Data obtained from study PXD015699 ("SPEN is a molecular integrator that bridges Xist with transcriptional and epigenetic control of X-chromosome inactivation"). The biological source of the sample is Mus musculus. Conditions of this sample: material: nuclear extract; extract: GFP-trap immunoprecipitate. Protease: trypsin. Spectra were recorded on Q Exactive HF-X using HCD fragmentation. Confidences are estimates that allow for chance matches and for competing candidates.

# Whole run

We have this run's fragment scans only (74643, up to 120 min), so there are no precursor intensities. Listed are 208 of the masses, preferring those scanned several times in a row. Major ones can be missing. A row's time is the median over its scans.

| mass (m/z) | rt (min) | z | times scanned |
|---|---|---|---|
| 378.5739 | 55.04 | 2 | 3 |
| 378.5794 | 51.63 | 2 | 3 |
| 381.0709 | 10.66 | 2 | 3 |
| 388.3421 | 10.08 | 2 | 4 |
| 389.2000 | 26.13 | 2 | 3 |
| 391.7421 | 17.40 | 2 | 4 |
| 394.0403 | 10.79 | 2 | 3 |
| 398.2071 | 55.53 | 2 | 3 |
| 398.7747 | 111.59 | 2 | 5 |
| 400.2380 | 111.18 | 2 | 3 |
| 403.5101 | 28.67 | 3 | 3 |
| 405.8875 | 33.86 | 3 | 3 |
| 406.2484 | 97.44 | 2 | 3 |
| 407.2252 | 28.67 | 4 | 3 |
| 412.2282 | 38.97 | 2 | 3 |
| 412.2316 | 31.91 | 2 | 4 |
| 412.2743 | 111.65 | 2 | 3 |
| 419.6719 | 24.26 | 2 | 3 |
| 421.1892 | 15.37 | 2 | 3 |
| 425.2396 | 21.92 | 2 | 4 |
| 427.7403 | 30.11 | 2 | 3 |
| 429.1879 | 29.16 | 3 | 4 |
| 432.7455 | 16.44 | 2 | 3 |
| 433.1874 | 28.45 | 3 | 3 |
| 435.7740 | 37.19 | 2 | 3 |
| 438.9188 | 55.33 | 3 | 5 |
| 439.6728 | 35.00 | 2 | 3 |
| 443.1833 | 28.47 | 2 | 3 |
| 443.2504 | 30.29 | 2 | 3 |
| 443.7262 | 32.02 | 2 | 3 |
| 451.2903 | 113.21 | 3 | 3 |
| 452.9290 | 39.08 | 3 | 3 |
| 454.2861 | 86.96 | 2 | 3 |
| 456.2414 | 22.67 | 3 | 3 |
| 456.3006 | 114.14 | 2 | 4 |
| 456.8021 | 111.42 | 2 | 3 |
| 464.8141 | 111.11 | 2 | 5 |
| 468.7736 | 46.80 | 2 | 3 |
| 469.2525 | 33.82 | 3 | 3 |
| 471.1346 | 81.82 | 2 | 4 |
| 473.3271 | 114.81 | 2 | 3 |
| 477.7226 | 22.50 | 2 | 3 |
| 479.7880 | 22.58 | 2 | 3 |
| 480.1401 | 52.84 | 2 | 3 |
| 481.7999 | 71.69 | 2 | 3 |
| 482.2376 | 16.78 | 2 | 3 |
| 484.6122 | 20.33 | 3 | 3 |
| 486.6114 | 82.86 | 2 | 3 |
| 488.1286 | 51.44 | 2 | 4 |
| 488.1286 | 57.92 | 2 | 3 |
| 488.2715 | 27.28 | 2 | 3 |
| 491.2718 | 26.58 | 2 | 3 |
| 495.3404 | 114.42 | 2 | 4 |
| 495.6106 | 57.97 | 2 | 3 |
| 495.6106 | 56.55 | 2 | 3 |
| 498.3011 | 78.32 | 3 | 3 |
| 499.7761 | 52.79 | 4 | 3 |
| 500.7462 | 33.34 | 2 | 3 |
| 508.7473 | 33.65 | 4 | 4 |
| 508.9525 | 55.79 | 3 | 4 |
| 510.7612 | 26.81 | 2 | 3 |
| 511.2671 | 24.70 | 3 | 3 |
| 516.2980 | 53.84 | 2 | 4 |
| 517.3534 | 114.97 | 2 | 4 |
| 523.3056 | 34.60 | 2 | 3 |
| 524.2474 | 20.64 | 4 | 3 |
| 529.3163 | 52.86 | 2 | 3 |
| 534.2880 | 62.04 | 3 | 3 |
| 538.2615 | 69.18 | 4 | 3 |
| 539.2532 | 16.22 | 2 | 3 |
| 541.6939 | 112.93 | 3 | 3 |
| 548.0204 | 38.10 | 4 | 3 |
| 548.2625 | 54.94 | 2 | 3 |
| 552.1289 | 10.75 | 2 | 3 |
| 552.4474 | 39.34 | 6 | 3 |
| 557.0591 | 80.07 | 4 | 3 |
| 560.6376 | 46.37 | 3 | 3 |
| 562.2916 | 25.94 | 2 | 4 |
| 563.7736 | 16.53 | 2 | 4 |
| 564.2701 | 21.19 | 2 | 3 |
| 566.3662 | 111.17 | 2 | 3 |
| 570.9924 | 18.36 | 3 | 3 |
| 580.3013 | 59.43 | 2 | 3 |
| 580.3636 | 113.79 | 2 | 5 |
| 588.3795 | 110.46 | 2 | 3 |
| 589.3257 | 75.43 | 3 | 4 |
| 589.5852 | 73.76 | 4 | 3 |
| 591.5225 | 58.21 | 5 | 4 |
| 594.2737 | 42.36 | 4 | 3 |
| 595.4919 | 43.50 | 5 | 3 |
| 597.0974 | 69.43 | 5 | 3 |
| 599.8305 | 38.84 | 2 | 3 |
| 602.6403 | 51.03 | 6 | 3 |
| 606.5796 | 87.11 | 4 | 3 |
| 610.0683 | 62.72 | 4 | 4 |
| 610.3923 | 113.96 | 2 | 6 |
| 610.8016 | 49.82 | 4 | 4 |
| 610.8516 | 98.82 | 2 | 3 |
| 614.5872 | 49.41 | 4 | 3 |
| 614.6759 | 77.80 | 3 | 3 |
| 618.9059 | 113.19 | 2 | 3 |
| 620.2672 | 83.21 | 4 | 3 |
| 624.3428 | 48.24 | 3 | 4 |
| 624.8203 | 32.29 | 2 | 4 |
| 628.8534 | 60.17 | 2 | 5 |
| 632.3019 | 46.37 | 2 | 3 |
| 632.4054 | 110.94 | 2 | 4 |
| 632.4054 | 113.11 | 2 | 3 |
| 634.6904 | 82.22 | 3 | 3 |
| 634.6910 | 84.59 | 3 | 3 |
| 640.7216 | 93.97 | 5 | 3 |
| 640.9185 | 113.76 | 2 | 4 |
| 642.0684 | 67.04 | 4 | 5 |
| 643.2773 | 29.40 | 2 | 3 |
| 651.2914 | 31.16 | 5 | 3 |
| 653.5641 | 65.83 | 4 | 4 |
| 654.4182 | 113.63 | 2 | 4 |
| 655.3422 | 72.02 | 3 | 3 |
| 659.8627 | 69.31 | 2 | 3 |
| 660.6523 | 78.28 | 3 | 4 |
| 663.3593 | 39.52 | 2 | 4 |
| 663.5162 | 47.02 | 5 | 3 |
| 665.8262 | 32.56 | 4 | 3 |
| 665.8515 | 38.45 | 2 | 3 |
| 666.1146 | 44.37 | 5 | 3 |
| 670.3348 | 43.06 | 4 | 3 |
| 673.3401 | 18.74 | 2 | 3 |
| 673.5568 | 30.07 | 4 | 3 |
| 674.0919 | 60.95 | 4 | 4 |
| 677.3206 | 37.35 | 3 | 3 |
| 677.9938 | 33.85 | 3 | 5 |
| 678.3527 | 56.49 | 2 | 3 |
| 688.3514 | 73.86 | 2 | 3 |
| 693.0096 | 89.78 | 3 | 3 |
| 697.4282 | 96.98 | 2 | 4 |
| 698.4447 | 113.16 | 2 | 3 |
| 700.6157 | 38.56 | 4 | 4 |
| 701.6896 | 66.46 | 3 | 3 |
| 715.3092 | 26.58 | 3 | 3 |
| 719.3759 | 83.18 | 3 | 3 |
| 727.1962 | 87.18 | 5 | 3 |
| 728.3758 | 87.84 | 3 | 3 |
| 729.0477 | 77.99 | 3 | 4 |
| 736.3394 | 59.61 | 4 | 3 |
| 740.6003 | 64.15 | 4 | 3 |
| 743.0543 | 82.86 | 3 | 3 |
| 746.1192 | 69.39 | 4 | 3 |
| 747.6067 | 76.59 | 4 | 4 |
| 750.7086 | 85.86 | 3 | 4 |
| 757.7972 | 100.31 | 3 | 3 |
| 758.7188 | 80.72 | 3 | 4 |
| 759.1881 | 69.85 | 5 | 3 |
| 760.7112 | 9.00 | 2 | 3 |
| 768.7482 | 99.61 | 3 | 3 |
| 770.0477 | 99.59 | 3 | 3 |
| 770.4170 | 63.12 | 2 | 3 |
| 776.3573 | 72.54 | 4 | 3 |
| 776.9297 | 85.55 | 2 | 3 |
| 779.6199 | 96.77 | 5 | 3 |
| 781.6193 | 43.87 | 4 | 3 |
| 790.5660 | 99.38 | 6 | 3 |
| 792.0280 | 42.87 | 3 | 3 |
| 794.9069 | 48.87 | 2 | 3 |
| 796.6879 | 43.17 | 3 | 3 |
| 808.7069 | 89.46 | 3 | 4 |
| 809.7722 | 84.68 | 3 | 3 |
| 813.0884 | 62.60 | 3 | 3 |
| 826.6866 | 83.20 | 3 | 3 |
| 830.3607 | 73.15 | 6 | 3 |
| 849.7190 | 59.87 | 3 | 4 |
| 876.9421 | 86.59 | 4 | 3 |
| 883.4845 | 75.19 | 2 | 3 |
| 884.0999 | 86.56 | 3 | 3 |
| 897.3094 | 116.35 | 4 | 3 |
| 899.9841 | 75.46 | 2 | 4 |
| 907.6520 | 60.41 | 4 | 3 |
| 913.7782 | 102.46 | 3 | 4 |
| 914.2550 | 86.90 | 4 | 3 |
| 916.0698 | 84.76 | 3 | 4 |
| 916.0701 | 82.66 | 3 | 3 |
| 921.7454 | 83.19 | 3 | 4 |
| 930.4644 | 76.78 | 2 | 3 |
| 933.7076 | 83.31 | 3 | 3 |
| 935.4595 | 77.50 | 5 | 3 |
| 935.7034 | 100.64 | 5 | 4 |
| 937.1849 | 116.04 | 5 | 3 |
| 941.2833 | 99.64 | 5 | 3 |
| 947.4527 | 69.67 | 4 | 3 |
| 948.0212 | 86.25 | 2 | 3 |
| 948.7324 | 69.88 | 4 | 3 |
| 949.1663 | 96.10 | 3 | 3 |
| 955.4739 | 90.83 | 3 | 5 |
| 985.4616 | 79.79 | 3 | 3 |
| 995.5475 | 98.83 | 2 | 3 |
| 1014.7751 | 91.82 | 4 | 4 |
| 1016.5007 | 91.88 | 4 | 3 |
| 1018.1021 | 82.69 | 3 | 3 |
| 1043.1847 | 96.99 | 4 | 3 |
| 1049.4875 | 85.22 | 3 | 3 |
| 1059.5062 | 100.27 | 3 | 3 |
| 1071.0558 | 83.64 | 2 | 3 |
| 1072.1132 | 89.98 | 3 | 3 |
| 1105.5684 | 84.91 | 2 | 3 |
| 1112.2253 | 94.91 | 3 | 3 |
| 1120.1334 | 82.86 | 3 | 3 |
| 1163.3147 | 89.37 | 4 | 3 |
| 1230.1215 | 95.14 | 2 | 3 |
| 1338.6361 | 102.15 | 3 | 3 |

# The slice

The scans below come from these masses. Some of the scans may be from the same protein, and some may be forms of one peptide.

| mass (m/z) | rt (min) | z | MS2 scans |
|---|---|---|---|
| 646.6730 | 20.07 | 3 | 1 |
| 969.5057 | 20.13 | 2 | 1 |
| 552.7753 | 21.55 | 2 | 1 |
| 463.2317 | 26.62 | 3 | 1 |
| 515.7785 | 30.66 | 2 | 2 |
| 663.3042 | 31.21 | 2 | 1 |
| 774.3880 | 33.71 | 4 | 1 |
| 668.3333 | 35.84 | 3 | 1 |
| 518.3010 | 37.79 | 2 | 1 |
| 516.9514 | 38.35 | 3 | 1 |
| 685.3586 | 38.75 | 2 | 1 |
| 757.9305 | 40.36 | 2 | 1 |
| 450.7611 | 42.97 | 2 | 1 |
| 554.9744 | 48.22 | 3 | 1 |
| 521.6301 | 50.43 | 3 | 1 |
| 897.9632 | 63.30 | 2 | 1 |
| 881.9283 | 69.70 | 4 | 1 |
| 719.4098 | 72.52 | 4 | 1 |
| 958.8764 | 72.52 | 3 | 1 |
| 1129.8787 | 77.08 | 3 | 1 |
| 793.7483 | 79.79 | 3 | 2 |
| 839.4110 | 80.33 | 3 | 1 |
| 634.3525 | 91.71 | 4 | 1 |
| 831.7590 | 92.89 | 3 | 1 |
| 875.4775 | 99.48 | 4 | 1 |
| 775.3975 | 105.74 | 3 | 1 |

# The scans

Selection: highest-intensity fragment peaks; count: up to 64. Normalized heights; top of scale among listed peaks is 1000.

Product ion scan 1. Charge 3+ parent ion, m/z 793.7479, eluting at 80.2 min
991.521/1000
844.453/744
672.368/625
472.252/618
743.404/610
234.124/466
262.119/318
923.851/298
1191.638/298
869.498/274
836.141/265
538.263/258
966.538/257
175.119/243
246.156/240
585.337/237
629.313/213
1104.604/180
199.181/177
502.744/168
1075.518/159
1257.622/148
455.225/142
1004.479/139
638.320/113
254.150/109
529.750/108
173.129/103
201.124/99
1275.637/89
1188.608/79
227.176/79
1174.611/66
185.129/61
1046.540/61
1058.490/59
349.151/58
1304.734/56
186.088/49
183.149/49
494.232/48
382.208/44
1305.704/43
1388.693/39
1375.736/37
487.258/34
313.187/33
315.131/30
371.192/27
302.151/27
Possible identities: {"NFSGKDNIQALSIFTASLPEAR": 0.99}
Annotation: 173.129 = internal LS-CO, 175.119 = y1, 185.129 = internal AL, 201.124 = internal LS, 234.124 = a2, 246.156 = y2, 262.119 = b2, 313.187 = internal IQA, 349.151 = b3, 455.225 = y4-NH3, 472.252 = y4, 487.258 = y9-H2O++, 494.232 = b9-NH3++, 502.744 = b9++, 529.750 = b10-NH3++, 538.263 = b10++, 585.337 = y5, 629.313 = b12-H2O++, 638.320 = b12++, 672.368 = y6, 743.404 = y7, 844.453 = y8, 991.521 = y9, 1004.479 = b9, 1058.490 = b10-NH3, 1075.518 = b10, 1104.604 = y10, 1174.611 = y11-NH3, 1188.608 = b11, 1191.638 = y11, 1257.622 = b12-H2O, 1275.637 = b12

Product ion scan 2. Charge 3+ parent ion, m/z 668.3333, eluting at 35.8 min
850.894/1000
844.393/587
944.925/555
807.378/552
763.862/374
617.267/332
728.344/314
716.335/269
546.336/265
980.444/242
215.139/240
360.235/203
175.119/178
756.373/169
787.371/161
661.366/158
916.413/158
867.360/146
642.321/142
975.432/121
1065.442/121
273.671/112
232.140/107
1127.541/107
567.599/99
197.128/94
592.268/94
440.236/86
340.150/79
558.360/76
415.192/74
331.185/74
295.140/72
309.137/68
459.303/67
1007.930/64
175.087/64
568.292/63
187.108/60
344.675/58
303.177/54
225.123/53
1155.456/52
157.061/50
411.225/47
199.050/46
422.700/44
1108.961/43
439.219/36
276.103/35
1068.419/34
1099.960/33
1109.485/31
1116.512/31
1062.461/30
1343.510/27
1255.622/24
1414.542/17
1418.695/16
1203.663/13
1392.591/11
Possible identities: {"EIDVQYKEELSTQHQR": 0.99}
Annotation: 175.119 = y1, 215.139 = a2, 225.123 = b2-H2O, 303.177 = y2, 340.150 = b3-H2O, 439.219 = b4-H2O, 440.236 = y3, 568.292 = y4, 756.373 = y6, 1116.512 = b9-H2O, 1127.541 = y9, 1255.622 = y10, 1418.695 = y11

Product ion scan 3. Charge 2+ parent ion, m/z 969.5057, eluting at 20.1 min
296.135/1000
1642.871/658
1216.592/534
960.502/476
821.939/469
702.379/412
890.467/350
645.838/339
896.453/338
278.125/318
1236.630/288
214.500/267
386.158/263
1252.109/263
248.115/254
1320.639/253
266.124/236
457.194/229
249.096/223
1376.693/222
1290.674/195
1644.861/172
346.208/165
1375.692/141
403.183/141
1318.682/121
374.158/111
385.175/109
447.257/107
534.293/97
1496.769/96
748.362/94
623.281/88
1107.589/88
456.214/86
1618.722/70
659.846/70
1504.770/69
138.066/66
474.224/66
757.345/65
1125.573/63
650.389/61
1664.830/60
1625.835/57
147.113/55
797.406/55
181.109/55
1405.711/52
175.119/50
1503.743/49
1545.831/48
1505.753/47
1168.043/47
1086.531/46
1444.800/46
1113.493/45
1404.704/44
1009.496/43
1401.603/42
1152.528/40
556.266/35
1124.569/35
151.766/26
Possible identities: {"SAHPTESLRKEPASTAGAK": 0.99}
Annotation: 147.113 = y1, 278.125 = b3-H2O, 296.135 = b3, 346.208 = y4, 447.257 = y5, 534.293 = y6, 623.281 = b6, 702.379 = y8, 821.939 = y16++, 890.467 = y17++, 896.453 = b18++, 960.502 = prec-H2O++, 1107.589 = b10, 1236.630 = b11, 1404.704 = b13, 1405.711 = b13 13C, 1444.800 = y14, 1545.831 = y15, 1625.835 = y16-NH3, 1642.871 = y16

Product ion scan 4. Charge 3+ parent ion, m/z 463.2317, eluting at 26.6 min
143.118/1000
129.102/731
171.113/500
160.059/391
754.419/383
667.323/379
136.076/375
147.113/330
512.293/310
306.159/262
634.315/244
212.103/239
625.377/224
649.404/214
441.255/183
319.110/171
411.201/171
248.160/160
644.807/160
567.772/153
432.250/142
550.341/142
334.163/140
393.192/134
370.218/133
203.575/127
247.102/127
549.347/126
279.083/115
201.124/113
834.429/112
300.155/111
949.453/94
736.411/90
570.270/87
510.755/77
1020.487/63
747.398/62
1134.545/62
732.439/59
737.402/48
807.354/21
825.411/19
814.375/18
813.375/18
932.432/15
Possible identities: {"VGPNADSLSDREK": 0.99}
Annotation: 129.102 = a2, 147.113 = y1, 411.201 = y11+++, 432.250 = y3, 510.755 = y9++, 567.772 = y10++, 634.315 = y5, 644.807 = y12++, 747.398 = y6, 834.429 = y7, 932.432 = y8-NH3, 949.453 = y8, 1020.487 = y9, 1134.545 = y10

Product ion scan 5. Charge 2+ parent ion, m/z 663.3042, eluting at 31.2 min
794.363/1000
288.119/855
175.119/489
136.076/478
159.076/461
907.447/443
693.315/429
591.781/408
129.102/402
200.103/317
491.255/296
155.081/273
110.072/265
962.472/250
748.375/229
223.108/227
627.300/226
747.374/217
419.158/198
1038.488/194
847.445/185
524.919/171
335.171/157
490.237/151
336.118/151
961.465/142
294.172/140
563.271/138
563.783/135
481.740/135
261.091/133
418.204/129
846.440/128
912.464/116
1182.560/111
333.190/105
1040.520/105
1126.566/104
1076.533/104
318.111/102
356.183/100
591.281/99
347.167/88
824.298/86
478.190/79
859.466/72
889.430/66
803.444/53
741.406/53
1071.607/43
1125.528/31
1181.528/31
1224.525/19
Possible identities: {"TGEMLTSDSASAR": 0.99}
Annotation: 159.076 = b2, 175.119 = y1, 261.091 = internal EM, 288.119 = b3, 318.111 = internal GEM, 333.190 = y3, 419.158 = b4, 491.255 = y5, 693.315 = y7, 794.363 = y8, 889.430 = y9-H2O, 907.447 = y9, 1038.488 = y10

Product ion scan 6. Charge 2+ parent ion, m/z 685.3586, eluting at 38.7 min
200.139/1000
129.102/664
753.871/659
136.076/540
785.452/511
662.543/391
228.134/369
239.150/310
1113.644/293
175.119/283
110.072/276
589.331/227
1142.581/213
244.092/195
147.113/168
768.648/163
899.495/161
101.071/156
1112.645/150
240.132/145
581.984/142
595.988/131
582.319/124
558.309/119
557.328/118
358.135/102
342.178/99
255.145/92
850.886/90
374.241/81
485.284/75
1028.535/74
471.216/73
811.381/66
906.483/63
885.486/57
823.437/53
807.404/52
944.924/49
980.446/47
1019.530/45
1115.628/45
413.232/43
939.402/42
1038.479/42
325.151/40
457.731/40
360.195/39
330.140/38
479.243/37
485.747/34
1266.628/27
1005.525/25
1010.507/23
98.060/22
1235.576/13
Possible identities: {"NINENPVSQNLK": 0.99}
Annotation: 101.071 = imm Q, 129.102 = y1-H2O, 147.113 = y1, 200.139 = a2, 228.134 = b2, 325.151 = b3-NH3, 330.140 = internal SQN, 342.178 = b3, 358.135 = internal NEN, 374.241 = y3, 471.216 = b4, 589.331 = y5, 785.452 = y7, 899.495 = y8, 1028.535 = y9, 1142.581 = y10

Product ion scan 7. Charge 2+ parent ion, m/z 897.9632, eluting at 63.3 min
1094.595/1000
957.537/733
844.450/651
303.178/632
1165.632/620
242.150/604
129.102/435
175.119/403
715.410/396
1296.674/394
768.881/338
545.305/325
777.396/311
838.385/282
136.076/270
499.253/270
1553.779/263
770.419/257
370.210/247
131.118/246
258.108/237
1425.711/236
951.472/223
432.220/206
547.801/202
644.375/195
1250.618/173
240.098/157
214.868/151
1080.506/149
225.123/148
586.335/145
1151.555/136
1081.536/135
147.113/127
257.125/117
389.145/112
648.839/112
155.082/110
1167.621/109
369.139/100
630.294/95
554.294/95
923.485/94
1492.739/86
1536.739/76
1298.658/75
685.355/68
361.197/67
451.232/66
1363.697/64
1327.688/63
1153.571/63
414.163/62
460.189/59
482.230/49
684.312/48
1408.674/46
Possible identities: {"LQQEMAHLEAVLEQR": 0.99}
Annotation: 175.119 = y1, 225.123 = b2-NH3, 240.098 = internal QE-H2O, 242.150 = b2, 257.125 = internal QQ, 258.108 = internal QE, 303.178 = y2, 370.210 = b3, 432.220 = y3, 451.232 = internal AHLE, 460.189 = internal QEMA, 482.230 = b4-NH3, 499.253 = b4, 545.305 = y4, 547.801 = y9++, 630.294 = b5, 644.375 = y5, 648.839 = y11++, 684.312 = b6-NH3, 715.410 = y6, 768.881 = y13-NH3++, 777.396 = y13++, 838.385 = b7, 844.450 = y7, 951.472 = b8, 957.537 = y8, 1080.506 = b9, 1094.595 = y9, 1151.555 = b10, 1165.632 = y10, 1250.618 = b11, 1296.674 = y11, 1363.697 = b12, 1408.674 = y12-NH3, 1425.711 = y12, 1492.739 = b13, 1536.739 = y13-NH3, 1553.779 = y13

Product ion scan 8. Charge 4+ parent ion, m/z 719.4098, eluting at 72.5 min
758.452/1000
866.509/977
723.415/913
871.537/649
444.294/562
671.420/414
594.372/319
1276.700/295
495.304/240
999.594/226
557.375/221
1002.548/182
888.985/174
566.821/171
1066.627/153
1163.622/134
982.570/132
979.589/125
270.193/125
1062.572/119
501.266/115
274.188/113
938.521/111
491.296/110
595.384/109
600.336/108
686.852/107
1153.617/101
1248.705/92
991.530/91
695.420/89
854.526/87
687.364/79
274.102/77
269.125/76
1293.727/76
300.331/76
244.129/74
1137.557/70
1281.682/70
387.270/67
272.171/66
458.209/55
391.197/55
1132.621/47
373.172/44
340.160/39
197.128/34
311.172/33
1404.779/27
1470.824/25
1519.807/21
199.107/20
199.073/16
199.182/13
Possible identities: {"RLPQVEPGNATLKDSLGVQLSNLGIVR": 0.99}
Annotation: 244.129 = internal KD, 269.125 = internal PGN, 270.193 = b2, 274.188 = y2, 340.160 = internal PGNA, 373.172 = internal DSLG, 387.270 = y3, 444.294 = y4, 491.296 = y9-H2O++, 495.304 = b4, 557.375 = y5, 594.372 = b5, 671.420 = y6, 695.420 = a6, 723.415 = b6, 758.452 = y7, 871.537 = y8, 888.985 = b17++, 938.521 = b18++, 982.570 = y9-NH3, 991.530 = b9, 999.594 = y9, 1002.548 = b19++, 1062.572 = b10, 1132.621 = y22-NH3++, 1163.622 = b11, 1248.705 = a12, 1276.700 = b12, 1470.824 = y14, 1519.807 = b14

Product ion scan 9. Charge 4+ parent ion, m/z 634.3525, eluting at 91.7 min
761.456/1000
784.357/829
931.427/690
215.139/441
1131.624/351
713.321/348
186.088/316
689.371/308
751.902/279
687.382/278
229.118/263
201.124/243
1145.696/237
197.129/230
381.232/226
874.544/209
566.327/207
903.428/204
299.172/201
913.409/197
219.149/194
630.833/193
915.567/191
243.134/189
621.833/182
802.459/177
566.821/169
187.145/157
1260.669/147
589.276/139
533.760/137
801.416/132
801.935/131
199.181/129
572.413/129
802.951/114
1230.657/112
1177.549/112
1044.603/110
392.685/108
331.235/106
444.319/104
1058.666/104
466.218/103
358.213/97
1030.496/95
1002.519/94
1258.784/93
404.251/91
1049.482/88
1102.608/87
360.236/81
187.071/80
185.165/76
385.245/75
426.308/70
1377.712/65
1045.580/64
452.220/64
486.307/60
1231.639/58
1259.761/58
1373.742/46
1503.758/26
Possible identities: {"LTEPHLDENQVLSALLPFLKEK": 0.90}
Annotation: 187.145 = a2, 197.129 = b2-H2O, 215.139 = b2, 358.213 = internal LPF, 381.232 = y6++, 385.245 = internal LSAL, 404.251 = y3, 486.307 = internal PFLK, 589.276 = b10++, 761.456 = y6, 874.544 = y7, 1049.482 = b9, 1058.666 = y9, 1145.696 = y10, 1177.549 = b10, 1258.784 = y11

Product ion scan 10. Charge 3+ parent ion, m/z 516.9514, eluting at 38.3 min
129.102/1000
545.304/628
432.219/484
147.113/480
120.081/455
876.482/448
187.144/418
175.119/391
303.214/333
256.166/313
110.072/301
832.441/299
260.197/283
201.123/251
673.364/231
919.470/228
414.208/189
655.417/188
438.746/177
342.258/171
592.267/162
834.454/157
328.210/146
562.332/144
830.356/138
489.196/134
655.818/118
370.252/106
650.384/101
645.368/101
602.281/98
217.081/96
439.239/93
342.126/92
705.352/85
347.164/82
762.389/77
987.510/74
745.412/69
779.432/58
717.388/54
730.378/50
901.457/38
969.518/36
Possible identities: {"RSTSLQPEDFIKK": 0.98}
Annotation: 120.081 = imm F, 129.102 = y1-H2O, 147.113 = y1, 414.208 = b4-H2O, 432.219 = b4, 438.746 = y7++, 489.196 = internal PEDF, 545.304 = b5, 602.281 = internal PEDFI, 645.368 = a6, 650.384 = y5, 673.364 = b6, 730.378 = internal PEDFIK, 779.432 = y6, 876.482 = y7, 987.510 = y8-NH3

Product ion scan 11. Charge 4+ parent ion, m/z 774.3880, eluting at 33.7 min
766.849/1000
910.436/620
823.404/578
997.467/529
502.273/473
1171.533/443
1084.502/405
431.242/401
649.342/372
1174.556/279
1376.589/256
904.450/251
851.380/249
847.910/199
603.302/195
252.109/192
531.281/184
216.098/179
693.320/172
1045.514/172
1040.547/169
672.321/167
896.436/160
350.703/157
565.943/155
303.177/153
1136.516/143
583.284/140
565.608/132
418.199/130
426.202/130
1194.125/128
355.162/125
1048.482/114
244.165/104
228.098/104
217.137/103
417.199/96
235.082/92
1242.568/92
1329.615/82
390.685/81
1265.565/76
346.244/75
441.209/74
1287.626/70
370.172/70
Possible identities: {"NHSNQQPAGHLREPQLIEDTEPAADAKK": 0.90}
Annotation: 235.082 = b2-NH3, 252.109 = b2, 346.244 = y3, 350.703 = y7++, 565.608 = b15+++, 565.943 = b15+++ 13C, 603.302 = b16+++, 847.910 = b15++, 904.450 = b16++, 1045.514 = y10, 1174.556 = y11

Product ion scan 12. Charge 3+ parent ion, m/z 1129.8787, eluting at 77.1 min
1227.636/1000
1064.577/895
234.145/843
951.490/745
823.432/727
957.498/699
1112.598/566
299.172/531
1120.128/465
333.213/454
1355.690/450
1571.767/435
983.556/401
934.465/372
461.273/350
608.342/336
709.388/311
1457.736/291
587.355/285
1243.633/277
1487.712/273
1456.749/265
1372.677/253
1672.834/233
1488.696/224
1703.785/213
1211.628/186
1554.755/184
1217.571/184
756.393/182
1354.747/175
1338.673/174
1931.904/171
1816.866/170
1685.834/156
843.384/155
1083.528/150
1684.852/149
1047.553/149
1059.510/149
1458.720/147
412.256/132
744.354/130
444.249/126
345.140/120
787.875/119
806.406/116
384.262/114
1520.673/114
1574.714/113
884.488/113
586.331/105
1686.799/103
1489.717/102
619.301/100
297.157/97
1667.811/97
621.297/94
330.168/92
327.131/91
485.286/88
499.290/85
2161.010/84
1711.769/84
Possible identities: {"ALNLSQEKVEMEDSELDTQYLQNTFQVSK": 0.99}
Annotation: 234.145 = y2, 299.172 = b3, 327.131 = internal SQE-H2O, 330.168 = internal SEL, 333.213 = y3, 345.140 = internal SQE, 384.262 = a4, 412.256 = b4, 444.249 = y4-NH3, 461.273 = y4, 499.290 = b5, 608.342 = y5, 709.388 = y6, 744.354 = b13++, 756.393 = b7, 787.875 = b14++, 806.406 = y7-NH3, 823.432 = y7, 843.384 = b15-H2O++, 884.488 = b8, 934.465 = y8-NH3, 951.490 = y8, 983.556 = b9, 1047.553 = y9-NH3, 1064.577 = y9, 1112.598 = b10, 1227.636 = y10, 1243.633 = b11, 1338.673 = y11-NH3, 1355.690 = y11, 1372.677 = b12, 1456.749 = y12, 1487.712 = b13, 1488.696 = y25++, 1554.755 = y13-NH3, 1571.767 = y13, 1667.811 = y14-NH3, 1684.852 = y14, 1703.785 = b15, 1816.866 = b16, 1931.904 = b17, 2161.010 = b19

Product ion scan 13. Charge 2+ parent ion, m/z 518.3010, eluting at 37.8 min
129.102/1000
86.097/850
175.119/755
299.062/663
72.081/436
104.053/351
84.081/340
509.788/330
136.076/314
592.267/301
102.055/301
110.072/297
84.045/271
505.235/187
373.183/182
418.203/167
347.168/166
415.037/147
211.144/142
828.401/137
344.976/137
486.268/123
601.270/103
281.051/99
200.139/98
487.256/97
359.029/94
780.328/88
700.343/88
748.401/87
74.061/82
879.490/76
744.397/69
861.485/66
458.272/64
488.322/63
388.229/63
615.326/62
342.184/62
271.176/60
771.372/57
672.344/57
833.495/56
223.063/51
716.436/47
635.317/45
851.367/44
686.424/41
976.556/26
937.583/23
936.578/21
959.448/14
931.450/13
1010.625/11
Possible identities: {"RYVESLLR": 0.99}
Annotation: 72.081 = imm V, 84.045 = imm E-H2O, 86.097 = imm L/I, 102.055 = imm E, 136.076 = imm Y, 175.119 = y1, 271.176 = y2-NH3, 488.322 = y4, 509.788 = prec-NH3++, 635.317 = b5, 716.436 = y6, 748.401 = b6, 833.495 = a7, 861.485 = b7, 879.490 = y7

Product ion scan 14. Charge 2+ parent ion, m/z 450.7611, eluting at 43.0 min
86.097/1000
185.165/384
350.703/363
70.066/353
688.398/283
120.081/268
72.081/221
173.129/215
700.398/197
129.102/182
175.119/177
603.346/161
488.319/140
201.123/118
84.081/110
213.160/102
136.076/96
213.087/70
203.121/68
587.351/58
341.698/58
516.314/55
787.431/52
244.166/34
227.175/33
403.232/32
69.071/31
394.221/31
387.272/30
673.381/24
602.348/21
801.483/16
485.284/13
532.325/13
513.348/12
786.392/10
Possible identities: {"ISPDTVLR": 0.99}
Annotation: 70.066 = imm P, 72.081 = imm V, 86.097 = imm L/I, 173.129 = a2, 175.119 = y1, 201.123 = b2, 213.087 = internal PD, 341.698 = y6-H2O++, 350.703 = y6++, 387.272 = y3, 394.221 = y7++, 488.319 = y4, 603.346 = y5, 700.398 = y6, 787.431 = y7
Looks chimeric with: VITALVER, charge 2, m/z 450.78; its peaks: 213.160 = b2, 403.232 = y3, 516.314 = y4, 587.351 = y5, 688.398 = y6, 801.483 = y7

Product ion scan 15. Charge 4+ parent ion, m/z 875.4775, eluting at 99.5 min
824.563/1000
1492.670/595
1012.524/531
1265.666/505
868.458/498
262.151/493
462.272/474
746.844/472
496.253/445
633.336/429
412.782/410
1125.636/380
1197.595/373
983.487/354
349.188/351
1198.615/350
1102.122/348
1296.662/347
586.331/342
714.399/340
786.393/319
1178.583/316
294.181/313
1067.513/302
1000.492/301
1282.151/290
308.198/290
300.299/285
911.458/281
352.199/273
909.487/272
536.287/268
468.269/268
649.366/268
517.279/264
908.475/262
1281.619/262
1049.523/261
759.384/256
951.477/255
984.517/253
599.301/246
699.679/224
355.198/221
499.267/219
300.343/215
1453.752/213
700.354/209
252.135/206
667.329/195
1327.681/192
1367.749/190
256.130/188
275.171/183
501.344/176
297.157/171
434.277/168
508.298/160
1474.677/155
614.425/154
Possible identities: {"TIHFPSGQTLDVFEAAELYQKEGIPLIILAGK": 0.90}
Annotation: 275.171 = y3, 352.199 = b3, 412.782 = y8++, 499.267 = b4, 501.344 = y5, 599.301 = b11++, 614.425 = y6, 824.563 = y8, 951.477 = b9-H2O, 1102.122 = y20++, 1197.595 = b11, 1281.619 = b23++, 1296.662 = b12

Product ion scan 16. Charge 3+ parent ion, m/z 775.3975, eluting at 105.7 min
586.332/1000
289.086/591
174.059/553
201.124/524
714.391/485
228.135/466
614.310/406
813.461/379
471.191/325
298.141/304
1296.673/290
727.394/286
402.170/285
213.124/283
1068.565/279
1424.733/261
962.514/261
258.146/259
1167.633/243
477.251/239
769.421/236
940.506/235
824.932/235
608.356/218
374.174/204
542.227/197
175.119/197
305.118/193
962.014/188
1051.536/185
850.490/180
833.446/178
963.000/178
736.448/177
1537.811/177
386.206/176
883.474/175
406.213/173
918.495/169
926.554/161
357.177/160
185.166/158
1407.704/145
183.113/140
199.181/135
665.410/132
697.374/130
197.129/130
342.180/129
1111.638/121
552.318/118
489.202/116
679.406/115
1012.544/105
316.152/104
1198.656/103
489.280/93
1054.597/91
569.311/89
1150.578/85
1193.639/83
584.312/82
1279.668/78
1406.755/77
Possible identities: {"(+42.01)-MDLSAVQIQEVQNVLHAMQK": 0.99}
Annotation: 174.059 = b1, 183.113 = internal LS-H2O, 201.124 = internal LS, 228.135 = internal VQ, 258.146 = y2-NH3, 289.086 = b2, 298.141 = internal DLS-H2O, 316.152 = internal DLS, 342.180 = internal VQN, 357.177 = internal QEV, 374.174 = a3, 386.206 = internal SAVQ, 402.170 = b3, 406.213 = y3, 471.191 = b4-H2O, 477.251 = y4, 489.202 = b4, 542.227 = b5-H2O, 614.310 = y5, 727.394 = y6, 769.421 = y13++, 824.932 = y14-NH3++, 833.446 = y14++, 918.495 = y16++, 940.506 = y8, 962.014 = y17++, 962.514 = y17++ 13C, 1051.536 = y9-NH3, 1068.565 = y9, 1167.633 = y10, 1296.673 = y11, 1407.704 = y12-NH3, 1424.733 = y12, 1537.811 = y13

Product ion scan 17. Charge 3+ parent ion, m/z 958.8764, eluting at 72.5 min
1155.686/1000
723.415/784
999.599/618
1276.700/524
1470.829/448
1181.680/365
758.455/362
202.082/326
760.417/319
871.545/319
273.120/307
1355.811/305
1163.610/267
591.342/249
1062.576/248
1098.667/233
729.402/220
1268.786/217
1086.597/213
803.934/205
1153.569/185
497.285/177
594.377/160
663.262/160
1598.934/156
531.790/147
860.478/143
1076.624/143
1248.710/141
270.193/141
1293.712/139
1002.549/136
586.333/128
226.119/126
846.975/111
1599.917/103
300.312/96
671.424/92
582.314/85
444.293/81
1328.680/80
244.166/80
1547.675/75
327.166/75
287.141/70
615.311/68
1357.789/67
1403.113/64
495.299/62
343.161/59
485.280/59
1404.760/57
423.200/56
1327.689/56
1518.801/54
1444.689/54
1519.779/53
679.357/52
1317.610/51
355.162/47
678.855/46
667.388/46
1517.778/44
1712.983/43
Same neutral mass as scan 8, at another charge and at about the same time. Recurring here: that scan's b12, b19++, y4, y6, y7, y8, y9 and y14.
Possible identities: {"RLPQVEPGNATLKDSLGVQLSNLGIVR": 0.99}
Annotation: 202.082 = internal SN, 226.119 = internal PQ, 270.193 = b2, 444.293 = y4, 495.299 = b4, 531.790 = b10++, 582.314 = b11++, 594.377 = b5, 671.424 = y6, 723.415 = b6, 758.455 = y7, 760.417 = b14++, 803.934 = b15++, 860.478 = b16++, 871.545 = y8, 999.599 = y9, 1002.549 = b19++, 1062.576 = b10, 1076.624 = y21++, 1098.667 = y10, 1155.686 = y11, 1163.610 = b11, 1181.680 = y23-H2O++, 1248.710 = a12, 1268.786 = y12, 1276.700 = b12, 1355.811 = y13, 1470.829 = y14, 1598.934 = y15

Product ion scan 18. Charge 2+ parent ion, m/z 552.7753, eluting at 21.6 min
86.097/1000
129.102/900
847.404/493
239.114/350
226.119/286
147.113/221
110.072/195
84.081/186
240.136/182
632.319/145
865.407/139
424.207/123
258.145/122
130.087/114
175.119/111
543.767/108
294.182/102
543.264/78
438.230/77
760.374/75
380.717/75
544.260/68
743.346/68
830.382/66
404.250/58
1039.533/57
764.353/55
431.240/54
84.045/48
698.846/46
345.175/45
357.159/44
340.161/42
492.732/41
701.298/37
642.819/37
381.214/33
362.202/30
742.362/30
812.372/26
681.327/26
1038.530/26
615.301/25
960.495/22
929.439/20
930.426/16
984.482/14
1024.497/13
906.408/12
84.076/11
Possible identities: {"SGISQNSHFK": 0.99}
Annotation: 84.045 = imm Q-NH3, 84.081 = imm K-NH3, 86.097 = imm L/I, 110.072 = imm H, 129.102 = y1-H2O, 130.087 = y1-NH3, 147.113 = y1, 240.136 = b3-H2O, 258.145 = b3, 294.182 = y2, 345.175 = b4, 424.207 = y7++, 431.240 = y3, 543.767 = prec-H2O++, 544.260 = prec-NH3++, 632.319 = y5, 742.362 = y6-H2O, 743.346 = y6-NH3, 760.374 = y6, 830.382 = y7-NH3, 847.404 = y7, 960.495 = y8

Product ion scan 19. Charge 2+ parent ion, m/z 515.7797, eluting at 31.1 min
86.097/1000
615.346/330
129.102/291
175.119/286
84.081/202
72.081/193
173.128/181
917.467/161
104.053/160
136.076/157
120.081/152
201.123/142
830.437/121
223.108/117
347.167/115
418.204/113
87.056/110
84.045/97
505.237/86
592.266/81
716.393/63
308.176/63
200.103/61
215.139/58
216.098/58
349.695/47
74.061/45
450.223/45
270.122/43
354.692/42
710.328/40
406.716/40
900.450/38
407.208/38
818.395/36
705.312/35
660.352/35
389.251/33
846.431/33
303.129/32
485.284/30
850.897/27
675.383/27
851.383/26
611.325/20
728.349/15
Possible identities: {"ISNTPELTR": 0.99}
Annotation: 74.061 = imm T, 84.045 = imm E-H2O, 86.097 = imm L/I, 87.056 = imm N, 173.128 = a2, 175.119 = y1, 201.123 = b2, 215.139 = internal LT, 216.098 = internal NT, 303.129 = internal SNT, 308.176 = y5++, 349.695 = y6-H2O++, 389.251 = y3, 406.716 = y7-H2O++, 407.208 = y7-NH3++, 615.346 = y5, 716.393 = y6, 830.437 = y7, 900.450 = y8-NH3, 917.467 = y8

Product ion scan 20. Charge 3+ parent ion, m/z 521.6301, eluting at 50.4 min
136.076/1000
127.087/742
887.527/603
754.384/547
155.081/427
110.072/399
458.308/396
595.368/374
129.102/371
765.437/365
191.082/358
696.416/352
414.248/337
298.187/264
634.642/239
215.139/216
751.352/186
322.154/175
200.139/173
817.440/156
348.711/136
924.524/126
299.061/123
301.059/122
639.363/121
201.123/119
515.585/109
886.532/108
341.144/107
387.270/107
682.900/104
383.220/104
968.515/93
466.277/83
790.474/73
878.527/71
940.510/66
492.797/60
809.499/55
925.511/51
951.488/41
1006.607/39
Possible identities: {"RGLSPQDITHAVLR": 0.99}
Annotation: 110.072 = imm H, 298.187 = y5++, 341.144 = internal PQD, 348.711 = y6++, 387.270 = y3, 414.248 = b4, 458.308 = y4, 595.368 = y5, 639.363 = b6, 696.416 = y6, 754.384 = b7, 809.499 = y7, 924.524 = y8, 951.488 = b9-NH3, 968.515 = b9

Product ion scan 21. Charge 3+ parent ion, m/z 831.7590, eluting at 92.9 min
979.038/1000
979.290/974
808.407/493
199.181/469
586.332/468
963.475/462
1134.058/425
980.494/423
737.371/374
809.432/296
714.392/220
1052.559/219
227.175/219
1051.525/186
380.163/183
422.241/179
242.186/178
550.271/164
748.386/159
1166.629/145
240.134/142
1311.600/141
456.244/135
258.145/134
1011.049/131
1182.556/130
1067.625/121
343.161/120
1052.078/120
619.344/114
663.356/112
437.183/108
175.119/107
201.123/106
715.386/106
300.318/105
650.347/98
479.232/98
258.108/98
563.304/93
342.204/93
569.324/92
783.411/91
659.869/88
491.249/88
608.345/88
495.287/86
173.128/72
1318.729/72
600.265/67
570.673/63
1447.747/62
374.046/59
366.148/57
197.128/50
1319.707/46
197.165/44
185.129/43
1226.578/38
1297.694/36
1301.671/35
Possible identities: {"IIDNITEEGRQLMATAESVFQK": 0.90}
Annotation: 199.181 = a2, 227.175 = b2, 258.145 = y2-NH3, 342.204 = b3, 343.161 = internal IDN, 422.241 = y3, 456.244 = b4, 569.324 = b5, 608.345 = y5, 737.371 = y6, 748.386 = b13-H2O++, 783.411 = y14++, 808.407 = y7, 963.475 = y9-NH3, 980.494 = y9, 1134.058 = y20++

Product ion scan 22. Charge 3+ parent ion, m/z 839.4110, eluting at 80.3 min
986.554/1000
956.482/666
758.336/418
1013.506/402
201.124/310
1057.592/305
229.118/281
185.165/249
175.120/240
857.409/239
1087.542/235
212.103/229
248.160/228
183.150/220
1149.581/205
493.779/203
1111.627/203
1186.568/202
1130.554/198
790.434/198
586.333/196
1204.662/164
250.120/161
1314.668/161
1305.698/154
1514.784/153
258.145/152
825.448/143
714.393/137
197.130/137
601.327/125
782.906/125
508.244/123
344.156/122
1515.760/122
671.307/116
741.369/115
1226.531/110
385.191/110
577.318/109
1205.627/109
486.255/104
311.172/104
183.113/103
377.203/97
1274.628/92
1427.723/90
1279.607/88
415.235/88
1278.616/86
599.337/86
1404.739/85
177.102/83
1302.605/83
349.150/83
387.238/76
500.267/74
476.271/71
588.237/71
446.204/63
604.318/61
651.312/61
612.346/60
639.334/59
Possible identities: {"AANSFNPNWSLKDTLVSYMETK": 0.99}
Annotation: 248.160 = y2, 344.156 = b4, 349.150 = internal NSF, 377.203 = y3, 446.204 = internal SFNP, 508.244 = y4, 588.237 = b6-NH3, 671.307 = y5, 758.336 = y6, 857.409 = y7, 956.482 = y16++, 1013.506 = y17++, 1130.554 = y19++, 1186.568 = y10, 1314.668 = y11, 1514.784 = y13

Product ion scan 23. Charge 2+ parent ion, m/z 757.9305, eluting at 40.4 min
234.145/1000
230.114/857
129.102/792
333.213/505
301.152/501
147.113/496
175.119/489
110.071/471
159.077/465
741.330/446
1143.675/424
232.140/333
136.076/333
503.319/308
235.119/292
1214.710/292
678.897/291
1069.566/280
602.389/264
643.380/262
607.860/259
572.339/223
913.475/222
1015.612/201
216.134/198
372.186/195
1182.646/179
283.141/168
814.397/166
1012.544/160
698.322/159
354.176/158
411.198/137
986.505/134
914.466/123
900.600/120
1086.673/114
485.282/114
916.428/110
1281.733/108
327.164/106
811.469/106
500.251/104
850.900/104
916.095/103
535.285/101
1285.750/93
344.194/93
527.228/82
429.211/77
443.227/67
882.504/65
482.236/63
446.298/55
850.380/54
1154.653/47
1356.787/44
Possible identities: {"SAAAAGADKAVVGIVSK": 0.99}
Annotation: 129.102 = y1-H2O, 147.113 = y1, 159.077 = b2, 216.134 = y2-H2O, 230.114 = b3, 234.145 = y2, 283.141 = b4-H2O, 301.152 = b4, 333.213 = y3, 344.194 = a5, 354.176 = b5-H2O, 372.186 = b5, 411.198 = b6-H2O, 429.211 = b6, 446.298 = y4, 482.236 = b7-H2O, 500.251 = b7, 503.319 = y5, 535.285 = b13++, 572.339 = y12++, 602.389 = y6, 607.860 = y13++, 643.380 = y14++, 678.897 = y15++, 814.397 = b10, 900.600 = y9, 913.475 = b11, 1012.544 = b12, 1015.612 = y10, 1069.566 = b13, 1143.675 = y12, 1154.653 = a14, 1182.646 = b14, 1214.710 = y13, 1281.733 = b15, 1285.750 = y14, 1356.787 = y15

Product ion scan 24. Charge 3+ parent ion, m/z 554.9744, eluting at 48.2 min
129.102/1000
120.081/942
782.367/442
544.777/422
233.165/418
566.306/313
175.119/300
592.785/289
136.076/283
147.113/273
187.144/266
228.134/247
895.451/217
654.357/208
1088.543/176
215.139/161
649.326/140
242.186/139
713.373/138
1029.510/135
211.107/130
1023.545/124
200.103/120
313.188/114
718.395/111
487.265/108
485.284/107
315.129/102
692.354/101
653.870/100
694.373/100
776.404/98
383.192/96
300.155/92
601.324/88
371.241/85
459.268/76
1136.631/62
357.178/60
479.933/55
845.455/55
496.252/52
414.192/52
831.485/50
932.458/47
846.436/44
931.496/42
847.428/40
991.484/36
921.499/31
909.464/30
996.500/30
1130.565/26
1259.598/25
Possible identities: {"LNEAVIKLPNSSSYK": 0.99}
Annotation: 129.102 = y1-H2O, 136.076 = imm Y, 147.113 = y1, 211.107 = b2-NH3, 228.134 = b2, 300.155 = internal EAV, 315.129 = internal NEA, 357.178 = b3, 653.870 = y12++, 718.395 = y13++, 782.367 = y7, 895.451 = y8, 1023.545 = y9, 1136.631 = y10

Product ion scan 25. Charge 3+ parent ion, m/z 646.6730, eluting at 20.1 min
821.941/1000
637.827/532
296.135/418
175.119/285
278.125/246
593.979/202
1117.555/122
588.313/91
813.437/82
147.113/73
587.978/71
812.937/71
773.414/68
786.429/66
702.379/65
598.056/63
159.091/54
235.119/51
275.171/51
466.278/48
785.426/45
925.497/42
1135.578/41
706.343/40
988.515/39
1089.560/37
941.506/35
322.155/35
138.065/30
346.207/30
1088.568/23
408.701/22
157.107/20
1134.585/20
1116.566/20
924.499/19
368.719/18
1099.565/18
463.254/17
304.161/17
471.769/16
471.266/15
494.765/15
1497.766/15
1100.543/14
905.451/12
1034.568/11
Same neutral mass as scan 3, in a different charge state and at about the same time. The peaks in common include scan 3's b3, y1, y4, y8 and y16++.
Possible identities: {"SAHPTESLRKEPASTAGAK": 0.90}
Annotation: 147.113 = y1, 235.119 = internal HP, 275.171 = y3, 278.125 = b3-H2O, 296.135 = b3, 346.207 = y4, 593.979 = y17+++, 702.379 = y8, 773.414 = y15++, 812.937 = y16-H2O++, 813.437 = y16-H2O++ 13C, 821.941 = y16++, 941.506 = y10-H2O

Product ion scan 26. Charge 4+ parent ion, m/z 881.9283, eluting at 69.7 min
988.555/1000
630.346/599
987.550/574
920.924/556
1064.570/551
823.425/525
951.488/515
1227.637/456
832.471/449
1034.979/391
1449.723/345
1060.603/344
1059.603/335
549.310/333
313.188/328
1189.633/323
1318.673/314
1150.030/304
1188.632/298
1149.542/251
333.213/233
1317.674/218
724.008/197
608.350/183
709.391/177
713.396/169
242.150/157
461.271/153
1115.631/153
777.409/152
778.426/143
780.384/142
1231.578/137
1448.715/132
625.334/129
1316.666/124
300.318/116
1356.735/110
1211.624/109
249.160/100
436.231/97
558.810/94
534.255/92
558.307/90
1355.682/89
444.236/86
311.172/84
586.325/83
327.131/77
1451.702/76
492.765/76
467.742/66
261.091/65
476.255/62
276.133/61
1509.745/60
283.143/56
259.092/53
Relative to scan 12, the neutral mass is about 137.07 Da heavier. Recurring here: scan 12's y4, y5, y6, y7, y8, y9, y10 and y11. Shifted by that mass: scan 12's b3 to 436.231 (b4 here), b12 to 1509.745 (b13 here).
Possible identities: {"HALNLSQEKVEMEDSELDTQYLQNTFQVSK": 0.99}
Annotation: 333.213 = y3, 436.231 = b4, 461.271 = y4, 467.742 = y8-NH3++, 476.255 = y8++, 549.310 = b5, 608.350 = y5, 625.334 = b11++, 709.391 = y6, 724.008 = b19+++, 823.425 = y7, 920.924 = b16++, 951.488 = y8, 1034.979 = b18++, 1064.570 = y9, 1149.542 = b20++, 1227.637 = y10, 1355.682 = y11, 1509.745 = b13

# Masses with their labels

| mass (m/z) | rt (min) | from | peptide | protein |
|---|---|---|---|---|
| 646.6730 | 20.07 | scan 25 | SAHPTESLRKEPASTAGAK | Brca1 |
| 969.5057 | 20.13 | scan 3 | SAHPTESLRKEPASTAGAK | Brca1 |
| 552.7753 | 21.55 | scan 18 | SGISQNSHFK | Brca1 |
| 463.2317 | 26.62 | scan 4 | VGPNADSLSDREK | Brca1 |
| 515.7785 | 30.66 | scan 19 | ISNTPELTR | Brca1 |
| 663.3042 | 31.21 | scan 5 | TGEMLTSDSASAR | Brca1 |
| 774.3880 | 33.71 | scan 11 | NHSNQQPAGHLREPQLIEDTEPAADAKK | Brca1 |
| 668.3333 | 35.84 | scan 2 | EIDVQYKEELSTQHQR | Rnf213 |
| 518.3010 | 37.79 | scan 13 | RYVESLLR | Rnf213 |
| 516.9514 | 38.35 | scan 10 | RSTSLQPEDFIKK | Brca1 |
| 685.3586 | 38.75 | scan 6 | NINENPVSQNLK | Brca1 |
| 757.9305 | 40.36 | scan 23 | SAAAAGADKAVVGIVSK | Brca1 |
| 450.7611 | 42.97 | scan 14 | ISPDTVLR | Rnf213 |
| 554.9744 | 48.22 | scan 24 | LNEAVIKLPNSSSYK | Rnf213 |
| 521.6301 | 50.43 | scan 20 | RGLSPQDITHAVLR | Rnf213 |
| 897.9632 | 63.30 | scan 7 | LQQEMAHLEAVLEQR | Brca1 |
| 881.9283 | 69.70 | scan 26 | HALNLSQEKVEMEDSELDTQYLQNTFQVSK | Brca1 |
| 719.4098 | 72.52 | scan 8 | RLPQVEPGNATLKDSLGVQLSNLGIVR | Brca1 |
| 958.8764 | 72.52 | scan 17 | RLPQVEPGNATLKDSLGVQLSNLGIVR | Brca1 |
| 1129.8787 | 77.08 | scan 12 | ALNLSQEKVEMEDSELDTQYLQNTFQVSK | Brca1 |
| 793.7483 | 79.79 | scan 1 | NFSGKDNIQALSIFTASLPEAR | Rnf213 |
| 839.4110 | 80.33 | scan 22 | AANSFNPNWSLKDTLVSYMETK | Rnf213 |
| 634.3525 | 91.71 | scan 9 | LTEPHLDENQVLSALLPFLKEK | Rnf213 |
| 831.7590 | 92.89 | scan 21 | IIDNITEEGRQLMATAESVFQK | Rnf213 |
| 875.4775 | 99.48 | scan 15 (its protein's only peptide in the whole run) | TIHFPSGQTLDVFEAAELYQKEGIPLIILAGK | Ireb2 (rests on one peptide) |
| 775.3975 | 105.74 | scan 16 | (+42.01)-MDLSAVQIQEVQNVLHAMQK | Brca1 |

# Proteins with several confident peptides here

- Scans 1, 2, 9, 13, 14, 20, 21, 22 and 24: 9 peptides of E3 ubiquitin-protein ligase RNF213 (Rnf213, E9Q555). These scans cover residues 1047-1068, 1132-1139, 1168-1182, 1520-1527, 1987-2008, 2933-2968, 5043-5058 and 5089-5110 of its 5148 residues.
- Scans 3, 4, 5, 6, 7, 8, 10, 11, 12, 16, 17, 18, 19, 23, 25 and 26: 14 peptides of Breast cancer type 1 susceptibility protein homolog (Brca1, P48754). These scans cover residues 1-20, 136-162, 337-349, 386-398, 501-513, 561-579, 646-673, 826-855, 954-963, 1196-1204, 1363-1377, 1415-1426 and 1561-1577 of its 1812 residues.